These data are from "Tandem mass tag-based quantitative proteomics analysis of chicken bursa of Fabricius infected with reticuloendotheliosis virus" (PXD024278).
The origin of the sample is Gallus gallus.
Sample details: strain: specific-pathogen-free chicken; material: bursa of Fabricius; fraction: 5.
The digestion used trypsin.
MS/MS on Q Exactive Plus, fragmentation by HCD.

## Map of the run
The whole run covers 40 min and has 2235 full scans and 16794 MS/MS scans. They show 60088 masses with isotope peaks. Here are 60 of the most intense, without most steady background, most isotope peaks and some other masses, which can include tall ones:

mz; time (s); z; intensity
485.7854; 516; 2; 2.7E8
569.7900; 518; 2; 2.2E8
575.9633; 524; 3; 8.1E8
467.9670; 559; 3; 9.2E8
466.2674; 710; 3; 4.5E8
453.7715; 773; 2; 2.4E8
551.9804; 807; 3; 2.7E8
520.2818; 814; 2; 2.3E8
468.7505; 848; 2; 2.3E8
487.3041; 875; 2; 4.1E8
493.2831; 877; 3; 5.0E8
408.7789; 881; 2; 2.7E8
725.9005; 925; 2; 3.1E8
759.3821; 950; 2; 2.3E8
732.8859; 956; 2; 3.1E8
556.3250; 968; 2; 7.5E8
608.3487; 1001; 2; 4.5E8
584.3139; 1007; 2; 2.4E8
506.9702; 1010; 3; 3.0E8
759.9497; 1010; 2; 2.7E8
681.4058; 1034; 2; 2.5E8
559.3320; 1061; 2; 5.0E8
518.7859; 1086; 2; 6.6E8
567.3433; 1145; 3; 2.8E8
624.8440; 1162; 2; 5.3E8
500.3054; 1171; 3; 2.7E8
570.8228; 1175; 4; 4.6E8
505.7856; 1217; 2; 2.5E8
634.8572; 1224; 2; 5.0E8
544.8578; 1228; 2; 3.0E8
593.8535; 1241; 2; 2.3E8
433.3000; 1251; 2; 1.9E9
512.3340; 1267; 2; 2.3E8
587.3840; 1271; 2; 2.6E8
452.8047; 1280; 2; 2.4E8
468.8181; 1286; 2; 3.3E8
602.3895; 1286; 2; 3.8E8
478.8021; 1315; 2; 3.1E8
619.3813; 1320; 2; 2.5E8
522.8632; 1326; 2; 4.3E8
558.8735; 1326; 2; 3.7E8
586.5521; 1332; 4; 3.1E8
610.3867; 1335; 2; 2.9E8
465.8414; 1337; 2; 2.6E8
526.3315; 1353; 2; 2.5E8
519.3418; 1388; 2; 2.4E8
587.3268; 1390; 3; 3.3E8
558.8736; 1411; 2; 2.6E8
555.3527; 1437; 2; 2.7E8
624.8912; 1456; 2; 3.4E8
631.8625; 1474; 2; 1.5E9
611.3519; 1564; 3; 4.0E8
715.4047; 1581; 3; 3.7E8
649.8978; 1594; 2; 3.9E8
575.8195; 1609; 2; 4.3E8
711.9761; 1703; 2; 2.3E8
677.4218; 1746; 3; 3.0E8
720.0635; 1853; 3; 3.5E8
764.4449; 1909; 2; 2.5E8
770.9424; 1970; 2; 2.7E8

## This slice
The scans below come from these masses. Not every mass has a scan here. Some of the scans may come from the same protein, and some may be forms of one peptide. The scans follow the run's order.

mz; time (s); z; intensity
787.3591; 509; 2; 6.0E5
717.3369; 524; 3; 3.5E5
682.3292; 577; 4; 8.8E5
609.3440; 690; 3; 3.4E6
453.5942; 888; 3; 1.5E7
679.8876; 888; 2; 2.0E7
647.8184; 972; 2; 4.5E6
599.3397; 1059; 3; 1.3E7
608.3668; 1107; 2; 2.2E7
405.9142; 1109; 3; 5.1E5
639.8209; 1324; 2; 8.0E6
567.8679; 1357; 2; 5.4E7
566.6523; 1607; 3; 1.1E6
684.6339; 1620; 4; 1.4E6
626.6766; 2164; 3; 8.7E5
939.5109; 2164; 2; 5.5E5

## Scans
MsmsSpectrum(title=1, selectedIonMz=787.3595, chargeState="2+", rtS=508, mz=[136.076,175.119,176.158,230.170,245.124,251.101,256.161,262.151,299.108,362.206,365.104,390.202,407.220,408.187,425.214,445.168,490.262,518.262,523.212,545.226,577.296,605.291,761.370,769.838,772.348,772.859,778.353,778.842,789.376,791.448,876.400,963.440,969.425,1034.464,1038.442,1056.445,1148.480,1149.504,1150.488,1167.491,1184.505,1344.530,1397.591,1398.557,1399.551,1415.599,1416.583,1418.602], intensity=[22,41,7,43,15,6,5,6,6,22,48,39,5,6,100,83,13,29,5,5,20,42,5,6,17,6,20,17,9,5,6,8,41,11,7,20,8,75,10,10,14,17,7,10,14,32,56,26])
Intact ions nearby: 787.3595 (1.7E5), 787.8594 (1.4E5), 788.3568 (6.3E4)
Fragment ions:
- 175.119: y1 +R
- 262.151: y2 +S
- 425.214: y3 +Y
- 969.425: y9
- 1184.505: y11 +QS
- 390.202: b1 +(+229.16)-C(+57.02)
- 518.262: b2 +Q
- 605.291: b3 +S
- 789.376: b5 +PS
- 876.400: b6 +S
- 963.440: b7 +S
- 1149.504: b9 +AD
- 245.124: y2-NH3
- 408.187: y3-NH3
- 523.212: y4-NH3
- 1038.442: y10-H2O
- 1167.491: y11-NH3
- 772.348: b5-NH3
- 362.206: a1
- 490.262: a2
- 577.296: a3
- 778.353: precursor-H2O 2+
- 778.842: precursor-NH3 2+
- 251.101: int(YS)
- 136.076: imm Y
- 230.170: intact tag
Rank 1: (+229.16)-C(+57.02)QSPSSSADYSR
Match confidence: firm, 99%
Could also be: none found

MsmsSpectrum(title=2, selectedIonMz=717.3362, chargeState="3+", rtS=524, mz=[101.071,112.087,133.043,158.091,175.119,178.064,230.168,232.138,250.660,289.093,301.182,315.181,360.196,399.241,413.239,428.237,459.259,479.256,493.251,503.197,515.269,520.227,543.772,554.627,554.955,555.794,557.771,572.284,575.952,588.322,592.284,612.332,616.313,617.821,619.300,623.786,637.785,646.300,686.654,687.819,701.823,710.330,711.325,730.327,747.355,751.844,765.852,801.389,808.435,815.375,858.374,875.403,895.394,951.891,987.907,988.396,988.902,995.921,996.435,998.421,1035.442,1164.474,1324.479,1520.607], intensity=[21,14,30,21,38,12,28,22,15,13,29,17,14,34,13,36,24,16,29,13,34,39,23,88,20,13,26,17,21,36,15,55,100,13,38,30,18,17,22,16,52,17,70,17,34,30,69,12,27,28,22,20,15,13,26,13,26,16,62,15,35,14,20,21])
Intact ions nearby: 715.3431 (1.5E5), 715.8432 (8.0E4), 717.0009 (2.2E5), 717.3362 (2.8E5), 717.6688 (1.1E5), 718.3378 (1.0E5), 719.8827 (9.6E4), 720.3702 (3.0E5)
Fragment ions:
- 175.119: y1 +R
- 232.138: y2 +G
- 360.196: y3 +Q
- 520.227: y4 +C(+57.02)
- 619.300: y5 +V
- 747.355: y6 +Q
- 875.403: y7 +Q
- 1035.442: y8 +C(+57.02)
- 1164.474: y9 +E
- 1520.607: y12 +PVC(+57.02)
- 250.660: b2 2+ +(+229.16)-NR
- 315.181: b3 2+ +E
- 413.239: b5 2+ +PV
- 493.251: b6 2+ +C(+57.02)
- 557.771: b7 2+ +E
- 637.785: b8 2+ +C(+57.02)
- 701.823: b9 2+ +Q
- 765.852: b10 2+ +Q
- 815.375: b11 2+ +V
- 895.394: b12 2+ +C(+57.02)
- 158.091: y1-NH3
- 503.197: y4-NH3
- 730.327: y6-NH3
- 858.374: y7-NH3
- 612.332: b3-NH3
- 808.435: b5-NH3
- 711.325: precursor-NH3 3+
- 289.093: int(C(+57.02)Q)
- 101.071: imm Q
- 112.087: imm R-NH3
- 133.043: imm C(cam)
- 230.168: intact tag
Rank 1: (+229.16)-NREPVC(+57.02)EC(+57.02)QQVC(+57.02)QGR with an M+1 precursor
Match confidence: firm, 99%
Could also be: none found

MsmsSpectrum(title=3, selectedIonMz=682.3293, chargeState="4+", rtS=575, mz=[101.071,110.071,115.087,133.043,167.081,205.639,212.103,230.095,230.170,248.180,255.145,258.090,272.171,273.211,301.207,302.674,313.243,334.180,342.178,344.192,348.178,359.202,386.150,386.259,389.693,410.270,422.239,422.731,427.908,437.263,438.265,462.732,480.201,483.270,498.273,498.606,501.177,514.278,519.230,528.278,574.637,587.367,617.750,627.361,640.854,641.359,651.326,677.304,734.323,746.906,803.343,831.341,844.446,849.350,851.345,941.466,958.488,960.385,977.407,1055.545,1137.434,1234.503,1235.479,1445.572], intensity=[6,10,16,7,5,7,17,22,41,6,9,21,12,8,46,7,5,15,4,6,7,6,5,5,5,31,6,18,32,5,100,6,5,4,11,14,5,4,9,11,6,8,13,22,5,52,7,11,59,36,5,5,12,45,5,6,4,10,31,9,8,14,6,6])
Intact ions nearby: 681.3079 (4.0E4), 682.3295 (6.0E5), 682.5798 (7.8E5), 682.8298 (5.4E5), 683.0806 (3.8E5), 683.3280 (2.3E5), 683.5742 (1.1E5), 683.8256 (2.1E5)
Fragment ions:
- 272.171: y2 +PR
- 359.202: y3 +S
- 519.230: y4 +C(+57.02)
- 677.304: y6 +GT
- 734.323: y7 +G
- 849.350: y8 +N(+0.98)
- 977.407: y9 +Q
- 1137.434: y10 +C(+57.02)
- 617.750: y11 2+ +P
- 301.207: b1 +(+229.16)-A
- 438.265: b2 +H
- 348.178: b4 2+ +PC(+57.02)
- 462.732: b6 2+ +TQ
- 641.359: b7 2+ +K(+229.16)
- 427.908: b7 3+
- 746.906: b9 2+ +PN
- 498.273: b9 3+
- 255.145: y2-NH3
- 342.178: y3-NH3
- 831.341: y8-H2O
- 960.385: y9-NH3
- 480.201: y9-H2O 2+
- 389.693: b5-H2O 2+
- 273.211: a1
- 410.270: a2
- 212.103: int(PN)
- 230.095: int(PC(+57.02)-CO)
- 258.090: int(PC(+57.02))
- 386.150: int(PC(+57.02)Q)
- 501.177: int(PC(+57.02)QN(+0.98))
- 587.367: int(TQK(+229.16))
- 101.071: imm Q
- 110.071: imm H
- 133.043: imm C(cam)
- 230.170: intact tag
- 498.606: b9 3+ iso1
Rank 1: (+229.16)-AHPC(+57.02)TQK(+229.16)PNPC(+57.02)QN(+0.98)GGTC(+57.02)SPR
Match confidence: firm, 99%
Could also be: none found

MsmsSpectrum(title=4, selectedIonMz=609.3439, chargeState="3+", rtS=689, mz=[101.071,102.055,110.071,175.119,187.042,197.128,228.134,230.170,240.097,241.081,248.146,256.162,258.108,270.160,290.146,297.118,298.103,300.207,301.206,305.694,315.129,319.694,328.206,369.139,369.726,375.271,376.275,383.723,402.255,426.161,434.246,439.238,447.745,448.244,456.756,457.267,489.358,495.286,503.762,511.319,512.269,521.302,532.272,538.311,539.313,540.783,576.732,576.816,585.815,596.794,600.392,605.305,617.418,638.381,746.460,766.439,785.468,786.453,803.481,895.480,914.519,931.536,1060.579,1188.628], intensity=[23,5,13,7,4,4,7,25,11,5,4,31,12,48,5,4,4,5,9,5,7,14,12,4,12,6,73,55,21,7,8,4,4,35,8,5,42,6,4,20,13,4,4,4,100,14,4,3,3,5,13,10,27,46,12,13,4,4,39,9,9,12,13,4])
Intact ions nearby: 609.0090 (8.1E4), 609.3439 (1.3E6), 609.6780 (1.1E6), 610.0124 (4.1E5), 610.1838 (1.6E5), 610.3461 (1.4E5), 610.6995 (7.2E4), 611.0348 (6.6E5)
Fragment ions:
- 376.275: y1 +K(+229.16)
- 489.358: y2 +I
- 617.418: y3 +Q
- 746.460: y4 +E
- 803.481: y5 +G
- 931.536: y6 +Q
- 1060.579: y7 +E
- 301.206: b1 +(+229.16)-A
- 402.255: b2 +T
- 539.313: b3 +H
- 270.160: b3 2+
- 638.381: b4 +V
- 319.694: b4 2+
- 766.439: b5 +Q
- 383.723: b5 2+
- 895.480: b6 +E
- 448.244: b6 2+
- 512.269: b7 2+ +Q
- 540.783: b8 2+ +G
- 605.305: b9 2+ +E
- 600.392: y3-NH3
- 785.468: y5-H2O
- 786.453: y5-NH3
- 914.519: y6-NH3
- 457.267: y6-H2O 2+
- 585.815: y8-H2O 2+
- 521.302: b3-H2O
- 439.238: b6-H2O 2+
- 503.762: b7-NH3 2+
- 532.272: b8-NH3 2+
- 596.794: b9-NH3 2+
- 511.319: a3
- 228.134: int(VQ)
- 240.097: int(QE-H2O)
- 258.108: int(QE)
- 297.118: int(EQG-H2O)
- 315.129: int(EQG)
- 101.071: imm Q
- 102.055: imm E
- 110.071: imm H
- 230.170: intact tag
Rank 1: (+229.16)-ATHVQEQGEQIK(+229.16)
Match confidence: firm, 99%
Could also be: none found

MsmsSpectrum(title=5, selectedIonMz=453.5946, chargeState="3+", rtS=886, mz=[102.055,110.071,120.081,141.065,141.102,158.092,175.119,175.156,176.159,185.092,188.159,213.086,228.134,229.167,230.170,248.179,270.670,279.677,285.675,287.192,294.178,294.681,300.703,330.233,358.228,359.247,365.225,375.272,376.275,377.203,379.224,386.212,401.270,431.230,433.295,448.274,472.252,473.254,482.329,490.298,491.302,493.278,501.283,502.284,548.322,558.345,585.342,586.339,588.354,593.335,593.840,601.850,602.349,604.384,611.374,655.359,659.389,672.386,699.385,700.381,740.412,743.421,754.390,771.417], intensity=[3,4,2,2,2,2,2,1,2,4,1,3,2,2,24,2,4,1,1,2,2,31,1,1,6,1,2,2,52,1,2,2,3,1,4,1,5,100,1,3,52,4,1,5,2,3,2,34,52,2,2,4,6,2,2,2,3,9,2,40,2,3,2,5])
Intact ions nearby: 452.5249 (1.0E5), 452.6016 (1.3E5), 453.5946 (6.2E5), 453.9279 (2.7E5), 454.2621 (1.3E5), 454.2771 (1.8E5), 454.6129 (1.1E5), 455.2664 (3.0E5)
Fragment ions:
- 376.275: y1 +K(+229.16)
- 491.302: y2 +D
- 588.354: y3 +P
- 294.681: y3 2+
- 659.389: y4 +A
- 287.192: b1 +(+229.16)-G
- 358.228: b2 +A
- 473.254: b3 +D
- 586.339: b4 +I
- 700.381: b5 +N
- 771.417: b6 +A
- 359.247: y1-NH3
- 285.675: y3-H2O 2+
- 754.390: b6-NH3
- 330.233: a2
- 558.345: a4
- 672.386: a5
- 743.421: a6
- 185.092: int(PD-CO)
- 213.086: int(PD)
- 228.134: int(IN)
- 230.170: intact tag
Rank 1: (+229.16)-GADINAPDK(+229.16)
Match confidence: firm, 99%
Could also be: none found

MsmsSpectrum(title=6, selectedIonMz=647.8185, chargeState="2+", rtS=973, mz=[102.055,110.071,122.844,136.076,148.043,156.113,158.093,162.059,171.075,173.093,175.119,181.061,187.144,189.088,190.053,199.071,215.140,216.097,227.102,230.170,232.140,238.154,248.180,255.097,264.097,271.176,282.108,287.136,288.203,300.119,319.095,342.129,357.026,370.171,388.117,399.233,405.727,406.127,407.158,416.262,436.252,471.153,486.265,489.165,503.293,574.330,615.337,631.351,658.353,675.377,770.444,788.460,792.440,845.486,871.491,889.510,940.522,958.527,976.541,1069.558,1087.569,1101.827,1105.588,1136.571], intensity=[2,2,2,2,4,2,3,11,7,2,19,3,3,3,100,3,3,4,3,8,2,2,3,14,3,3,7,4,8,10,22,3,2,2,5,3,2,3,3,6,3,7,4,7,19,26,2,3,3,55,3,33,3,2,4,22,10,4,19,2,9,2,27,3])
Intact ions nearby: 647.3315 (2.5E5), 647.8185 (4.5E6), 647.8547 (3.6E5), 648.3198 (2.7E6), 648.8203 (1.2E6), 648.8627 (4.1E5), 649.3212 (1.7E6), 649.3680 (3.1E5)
Fragment ions:
- 175.119: y1 +R
- 288.203: y2 +I
- 416.262: y3 +Q
- 503.293: y4 +S
- 574.330: y5 +A
- 675.377: y6 +T
- 788.460: y7 +L
- 889.510: y8 +T
- 976.541: y9 +S
- 1105.588: y10 +E
- 190.053: b1 +(+42.01)-M(+15.99)
- 319.095: b2 +E
- 406.127: b3 +S
- 158.093: y1-NH3
- 271.176: y2-NH3
- 399.233: y3-NH3
- 486.265: y4-NH3
- 658.353: y6-NH3
- 770.444: y7-H2O
- 871.491: y8-H2O
- 436.252: y8-H2O 2+
- 958.527: y9-H2O
- 1087.569: y10-H2O
- 255.097: b2-CH4SO
- 342.129: b3-CH4SO
- 388.117: b3-H2O
- 489.165: b4-H2O
- 162.059: a1
- 171.075: int(ST-H2O)
- 173.093: int(TA)
- 187.144: int(TL-CO)
- 189.088: int(ST)
- 215.140: int(TL)
- 216.097: int(SQ)
- 287.136: int(ASQ)
- 102.055: imm E
Rank 1: (+42.01)-M(+15.99)ESTLTASQIR
Match confidence: firm, 99%
Could also be: none found

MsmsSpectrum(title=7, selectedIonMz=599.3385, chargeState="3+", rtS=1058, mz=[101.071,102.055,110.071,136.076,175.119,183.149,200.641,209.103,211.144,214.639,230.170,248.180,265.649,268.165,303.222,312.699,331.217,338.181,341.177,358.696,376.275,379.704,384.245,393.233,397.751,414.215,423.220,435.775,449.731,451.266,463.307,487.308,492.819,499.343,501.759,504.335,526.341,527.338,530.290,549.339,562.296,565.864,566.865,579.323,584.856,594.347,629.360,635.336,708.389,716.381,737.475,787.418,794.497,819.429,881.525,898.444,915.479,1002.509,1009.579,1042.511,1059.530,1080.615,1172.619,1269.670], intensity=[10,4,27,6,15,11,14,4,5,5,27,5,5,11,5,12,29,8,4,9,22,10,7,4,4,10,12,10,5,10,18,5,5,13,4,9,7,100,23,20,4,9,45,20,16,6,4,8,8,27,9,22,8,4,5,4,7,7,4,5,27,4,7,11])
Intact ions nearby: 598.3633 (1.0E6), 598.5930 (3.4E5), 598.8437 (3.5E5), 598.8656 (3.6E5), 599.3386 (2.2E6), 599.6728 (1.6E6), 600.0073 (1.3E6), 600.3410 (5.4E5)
Fragment ions:
- 175.119: y1 +R
- 338.181: y2 +Y
- 451.266: y3 +I
- 579.323: y4 +Q
- 716.381: y5 +H
- 358.696: y5 2+
- 787.418: y6 +A
- 915.479: y7 +Q
- 1002.509: y8 +S
- 501.759: y8 2+
- 1059.530: y9 +G
- 1172.619: y10 +L
- 1269.670: y11 +P
- 635.336: y11 2+
- 331.217: b1 +(+229.16)-T
- 527.338: b3 +PV
- 737.475: b5 +PL
- 794.497: b6 +G
- 881.525: b7 +S
- 1009.579: b8 +Q
- 1080.615: b9 +A
- 562.296: y4-NH3
- 898.444: y7-NH3
- 449.731: y7-NH3 2+
- 1042.511: y9-NH3
- 303.222: a1
- 499.343: a3
- 183.149: int(PL-CO)
- 209.103: int(AH)
- 211.144: int(PL)
- 268.165: int(PLG)
- 101.071: imm Q
- 110.071: imm H
- 136.076: imm Y
- 230.170: intact tag
Rank 1: (+229.16)-TPVPLGSQAHQIYR
Match confidence: firm, 99%
Could also be: none found

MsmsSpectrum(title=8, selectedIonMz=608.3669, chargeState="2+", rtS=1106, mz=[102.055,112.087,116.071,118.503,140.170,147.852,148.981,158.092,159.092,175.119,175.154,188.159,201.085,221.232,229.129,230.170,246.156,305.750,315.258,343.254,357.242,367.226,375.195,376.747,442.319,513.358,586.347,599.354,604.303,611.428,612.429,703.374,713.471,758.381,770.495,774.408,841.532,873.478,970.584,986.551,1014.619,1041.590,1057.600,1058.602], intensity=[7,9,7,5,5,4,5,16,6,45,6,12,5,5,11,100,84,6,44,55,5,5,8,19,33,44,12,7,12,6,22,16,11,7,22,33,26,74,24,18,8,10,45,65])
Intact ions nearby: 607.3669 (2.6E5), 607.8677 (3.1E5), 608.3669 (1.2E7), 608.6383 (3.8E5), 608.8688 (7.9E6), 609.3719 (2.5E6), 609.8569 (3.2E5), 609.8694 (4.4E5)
Fragment ions:
- 175.119: y1 +R
- 246.156: y2 +A
- 375.195: y3 +E
- 604.303: y6 +TGA
- 703.374: y7 +V
- 774.408: y8 +A
- 873.478: y9 +V
- 343.254: b1 +(+229.16)-I
- 442.319: b2 +V
- 513.358: b3 +A
- 612.429: b4 +V
- 713.471: b5 +T
- 770.495: b6 +G
- 841.532: b7 +A
- 158.092: y1-NH3
- 229.129: y2-NH3
- 315.258: a1
- 599.354: precursor-H2O 2+
- 201.085: int(AE)
- 102.055: imm E
- 112.087: imm R-NH3
- 230.170: intact tag
Rank 1: (+229.16)-IVAVTGAEAR
Match confidence: firm, 99%
Could also be: none found

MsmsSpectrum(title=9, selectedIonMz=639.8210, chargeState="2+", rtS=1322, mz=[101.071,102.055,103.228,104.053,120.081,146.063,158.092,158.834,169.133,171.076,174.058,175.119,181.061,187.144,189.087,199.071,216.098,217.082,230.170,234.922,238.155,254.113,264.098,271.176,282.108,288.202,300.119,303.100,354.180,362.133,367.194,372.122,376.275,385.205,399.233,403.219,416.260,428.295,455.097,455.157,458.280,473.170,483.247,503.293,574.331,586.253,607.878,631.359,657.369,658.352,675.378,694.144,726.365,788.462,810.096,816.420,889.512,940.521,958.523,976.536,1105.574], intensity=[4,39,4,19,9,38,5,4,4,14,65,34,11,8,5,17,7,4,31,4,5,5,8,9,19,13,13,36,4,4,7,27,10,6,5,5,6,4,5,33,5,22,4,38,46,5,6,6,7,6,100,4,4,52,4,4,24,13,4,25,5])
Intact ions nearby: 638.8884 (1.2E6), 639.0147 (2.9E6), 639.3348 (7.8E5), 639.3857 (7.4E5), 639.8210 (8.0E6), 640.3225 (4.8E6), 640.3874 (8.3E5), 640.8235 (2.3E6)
Relative to scan 6, the neutral mass is about 15.99 Da lighter. Shared peaks include that scan's y3, y4, y5, y6, y7, y8, y9 and y10. Shifted by that mass: scan 6's b1 to 174.058, b2 to 303.100.
Fragment ions:
- 175.119: y1 +R
- 288.202: y2 +I
- 416.260: y3 +Q
- 503.293: y4 +S
- 574.331: y5 +A
- 675.378: y6 +T
- 788.462: y7 +L
- 889.512: y8 +T
- 976.536: y9 +S
- 1105.574: y10 +E
- 174.058: b1 +(+42.01)-M
- 303.100: b2 +E
- 158.092: y1-NH3
- 271.176: y2-NH3
- 399.233: y3-NH3
- 657.369: y6-H2O
- 658.352: y6-NH3
- 958.523: y9-H2O
- 372.122: b3-H2O
- 473.170: b4-H2O
- 586.253: b5-H2O
- 146.063: a1
- 362.133: a3
- 171.076: int(ST-H2O)
- 189.087: int(ST)
- 199.071: int(ES-H2O)
- 216.098: int(SQ)
- 217.082: int(ES)
- 403.219: int(STLT)
- 101.071: imm Q
- 102.055: imm E
- 104.053: imm M
Rank 1: (+42.01)-MESTLTASQIR
Match confidence: firm, 99%
Could also be: none found

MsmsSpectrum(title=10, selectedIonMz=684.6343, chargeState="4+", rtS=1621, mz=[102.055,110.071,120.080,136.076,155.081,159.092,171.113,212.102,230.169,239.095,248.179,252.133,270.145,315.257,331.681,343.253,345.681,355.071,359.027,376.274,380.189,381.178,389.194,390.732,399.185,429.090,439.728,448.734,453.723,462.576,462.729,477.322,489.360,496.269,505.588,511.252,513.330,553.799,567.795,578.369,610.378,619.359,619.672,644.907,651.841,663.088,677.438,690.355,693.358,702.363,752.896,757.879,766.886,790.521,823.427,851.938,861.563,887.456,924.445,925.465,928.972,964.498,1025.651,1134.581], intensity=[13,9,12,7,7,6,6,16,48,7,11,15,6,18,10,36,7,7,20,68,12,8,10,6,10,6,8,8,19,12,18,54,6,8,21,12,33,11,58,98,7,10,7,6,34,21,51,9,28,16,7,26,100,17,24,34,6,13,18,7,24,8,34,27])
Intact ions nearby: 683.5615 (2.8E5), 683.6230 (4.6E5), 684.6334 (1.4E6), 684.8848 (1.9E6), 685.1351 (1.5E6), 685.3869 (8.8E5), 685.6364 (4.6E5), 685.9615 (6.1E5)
Fragment ions:
- 376.274: y1 +K(+229.16)
- 477.322: y2 +T
- 578.369: y3 +T
- 677.438: y4 +V
- 790.521: y5 +L
- 861.563: y6 +A
- 496.269: b2 +(+229.16)-EH
- 690.355: b4 +GH
- 345.681: b4 2+
- 389.194: b5 2+ +S
- 924.445: b6 +F
- 462.729: b6 2+
- 511.252: b7 2+ +P
- 1134.581: b8 +L
- 567.795: b8 2+
- 651.841: b10 2+ +PA
- 702.363: b11 2+ +T
- 766.886: b12 2+ +E
- 823.427: b13 2+ +L
- 851.938: b14 2+ +G
- 887.456: b15 2+ +A
- 380.189: b5-H2O 2+
- 453.723: b6-H2O 2+
- 693.358: b11-H2O 2+
- 757.879: b12-H2O 2+
- 928.972: b16-H2O 2+
- 964.498: b17-H2O 2+
- 171.113: int(LG)
- 252.133: int(PAT-H2O)
- 270.145: int(PAT)
- 399.185: int(PATE)
- 102.055: imm E
- 110.071: imm H
- 120.080: imm F
- 230.169: intact tag
Rank 1: (+229.16)-EHGHSFPLPATELGATALVTTK(+229.16)
Match confidence: firm, 99%
Could also be: none found

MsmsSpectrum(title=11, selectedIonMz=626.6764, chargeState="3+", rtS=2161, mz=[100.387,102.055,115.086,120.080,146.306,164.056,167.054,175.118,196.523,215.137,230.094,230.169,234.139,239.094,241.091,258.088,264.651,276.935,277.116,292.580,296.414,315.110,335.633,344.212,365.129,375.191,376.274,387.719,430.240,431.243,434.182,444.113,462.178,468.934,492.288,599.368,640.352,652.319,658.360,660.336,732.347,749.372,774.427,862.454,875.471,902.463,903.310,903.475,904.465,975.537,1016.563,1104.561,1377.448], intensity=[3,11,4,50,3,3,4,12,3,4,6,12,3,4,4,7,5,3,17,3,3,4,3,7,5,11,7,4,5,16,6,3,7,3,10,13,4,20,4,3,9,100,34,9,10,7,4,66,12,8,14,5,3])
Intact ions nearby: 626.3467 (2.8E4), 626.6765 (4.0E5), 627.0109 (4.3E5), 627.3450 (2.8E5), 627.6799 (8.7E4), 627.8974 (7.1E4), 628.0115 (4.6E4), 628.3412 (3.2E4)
Fragment ions:
- 175.118: y1 +R
- 492.288: y4 +GFL
- 652.319: y5 +C(+57.02)
- 749.372: y6 +P
- 375.191: y6 2+
- 862.454: y7 +L
- 975.537: y8 +L
- 344.212: b1 +(+229.16)-N
- 431.243: b2 +S
- 774.427: b5 +PVF
- 903.475: b6 +E
- 1016.563: b7 +L
- 732.347: y6-NH3
- 230.094: int(PC(+57.02)-CO)
- 258.088: int(PC(+57.02))
- 277.116: int(FE)
- 315.110: int(PC(+57.02)G)
- 365.129: int(C(+57.02)GF)
- 462.178: int(PC(+57.02)GF)
- 102.055: imm E
- 120.080: imm F
- 230.169: intact tag
Rank 1: (+229.16)-NSPVFELLPC(+57.02)GFLR
Match confidence: firm, 99%
Could also be: none found

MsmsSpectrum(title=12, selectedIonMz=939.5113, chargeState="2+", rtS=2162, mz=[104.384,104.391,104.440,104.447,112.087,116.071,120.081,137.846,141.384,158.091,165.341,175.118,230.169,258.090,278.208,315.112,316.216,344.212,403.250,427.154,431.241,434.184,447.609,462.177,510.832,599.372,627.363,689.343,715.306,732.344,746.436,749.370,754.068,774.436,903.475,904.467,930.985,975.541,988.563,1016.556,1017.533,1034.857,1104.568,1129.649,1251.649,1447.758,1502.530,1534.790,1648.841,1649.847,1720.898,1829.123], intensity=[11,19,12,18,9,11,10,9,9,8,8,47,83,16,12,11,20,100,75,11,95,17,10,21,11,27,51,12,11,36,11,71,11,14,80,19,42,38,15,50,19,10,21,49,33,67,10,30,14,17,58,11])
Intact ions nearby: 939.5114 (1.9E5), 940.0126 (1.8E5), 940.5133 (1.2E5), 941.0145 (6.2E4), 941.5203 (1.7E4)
The same neutral mass as scan 11, at another charge and at about the same time. Shared peaks include that scan's b1, b2, b5, b6, b7, y1, y6 and y8.
Fragment ions:
- 175.118: y1 +R
- 749.370: y6
- 975.541: y8 +LL
- 1104.568: y9 +E
- 1251.649: y10 +F
- 1447.758: y12 +PV
- 1534.790: y13 +S
- 344.212: b1 +(+229.16)-N
- 431.241: b2 +S
- 627.363: b4 +PV
- 774.436: b5 +F
- 903.475: b6 +E
- 1016.556: b7 +L
- 1129.649: b8 +L
- 158.091: y1-NH3
- 732.344: y6-NH3
- 316.216: a1
- 403.250: a2
- 599.372: a4
- 746.436: a5
- 988.563: a7
- 930.985: precursor-NH3 2+
- 258.090: int(PC(+57.02))
- 315.112: int(PC(+57.02)G)
- 462.177: int(PC(+57.02)GF)
- 112.087: imm R-NH3
- 120.081: imm F
- 230.169: intact tag
Rank 1: (+229.16)-NSPVFELLPC(+57.02)GFLR
Match confidence: firm, 99%
Could also be: none found

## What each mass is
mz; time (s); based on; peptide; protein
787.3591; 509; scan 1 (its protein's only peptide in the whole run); (+229.16)-C(+57.02)QSPSSSADYSR; SLAIN motif-containing protein-like (A0A8V0YHX2) (rests on one peptide)
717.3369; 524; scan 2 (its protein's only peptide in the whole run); (+229.16)-NREPVC(+57.02)EC(+57.02)QQVC(+57.02)QGR with an M+1 precursor; AGRN (rests on one peptide)
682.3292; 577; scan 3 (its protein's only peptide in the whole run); (+229.16)-AHPC(+57.02)TQK(+229.16)PNPC(+57.02)QN(+0.98)GGTC(+57.02)SPR; AGRN (rests on one peptide)
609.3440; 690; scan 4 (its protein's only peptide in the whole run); (+229.16)-ATHVQEQGEQIK(+229.16); OARD1 (rests on one peptide)
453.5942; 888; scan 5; (+229.16)-GADINAPDK(+229.16); MTPN
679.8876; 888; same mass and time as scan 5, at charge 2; (+229.16)-GADINAPDK(+229.16); MTPN
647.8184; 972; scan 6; (+42.01)-M(+15.99)ESTLTASQIR; AARS1
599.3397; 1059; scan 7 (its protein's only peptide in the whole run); (+229.16)-TPVPLGSQAHQIYR; HIBADH (rests on one peptide)
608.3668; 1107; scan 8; (+229.16)-IVAVTGAEAR; AARS1
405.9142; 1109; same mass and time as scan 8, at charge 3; (+229.16)-IVAVTGAEAR; AARS1
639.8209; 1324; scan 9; (+42.01)-MESTLTASQIR; AARS1
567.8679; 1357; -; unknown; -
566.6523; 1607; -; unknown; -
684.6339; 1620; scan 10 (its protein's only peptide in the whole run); (+229.16)-EHGHSFPLPATELGATALVTTK(+229.16); TNFRSF13C (rests on one peptide)
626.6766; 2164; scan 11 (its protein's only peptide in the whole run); (+229.16)-NSPVFELLPC(+57.02)GFLR; AAAS (rests on one peptide)
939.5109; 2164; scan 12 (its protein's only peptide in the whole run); (+229.16)-NSPVFELLPC(+57.02)GFLR; AAAS (rests on one peptide)

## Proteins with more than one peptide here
- Scans 2 and 3: 2 peptides of Agrin (AGRN, P31696). These scans cover residues 485-499 and 1833-1852 of its 2081 residues.
- Scans 6, 8 and 9: 2 peptides of Alanine--tRNA ligase (AARS1, A0A8V0ZSD4). These scans cover residues 1-11 and 800-809 of its 1016 residues.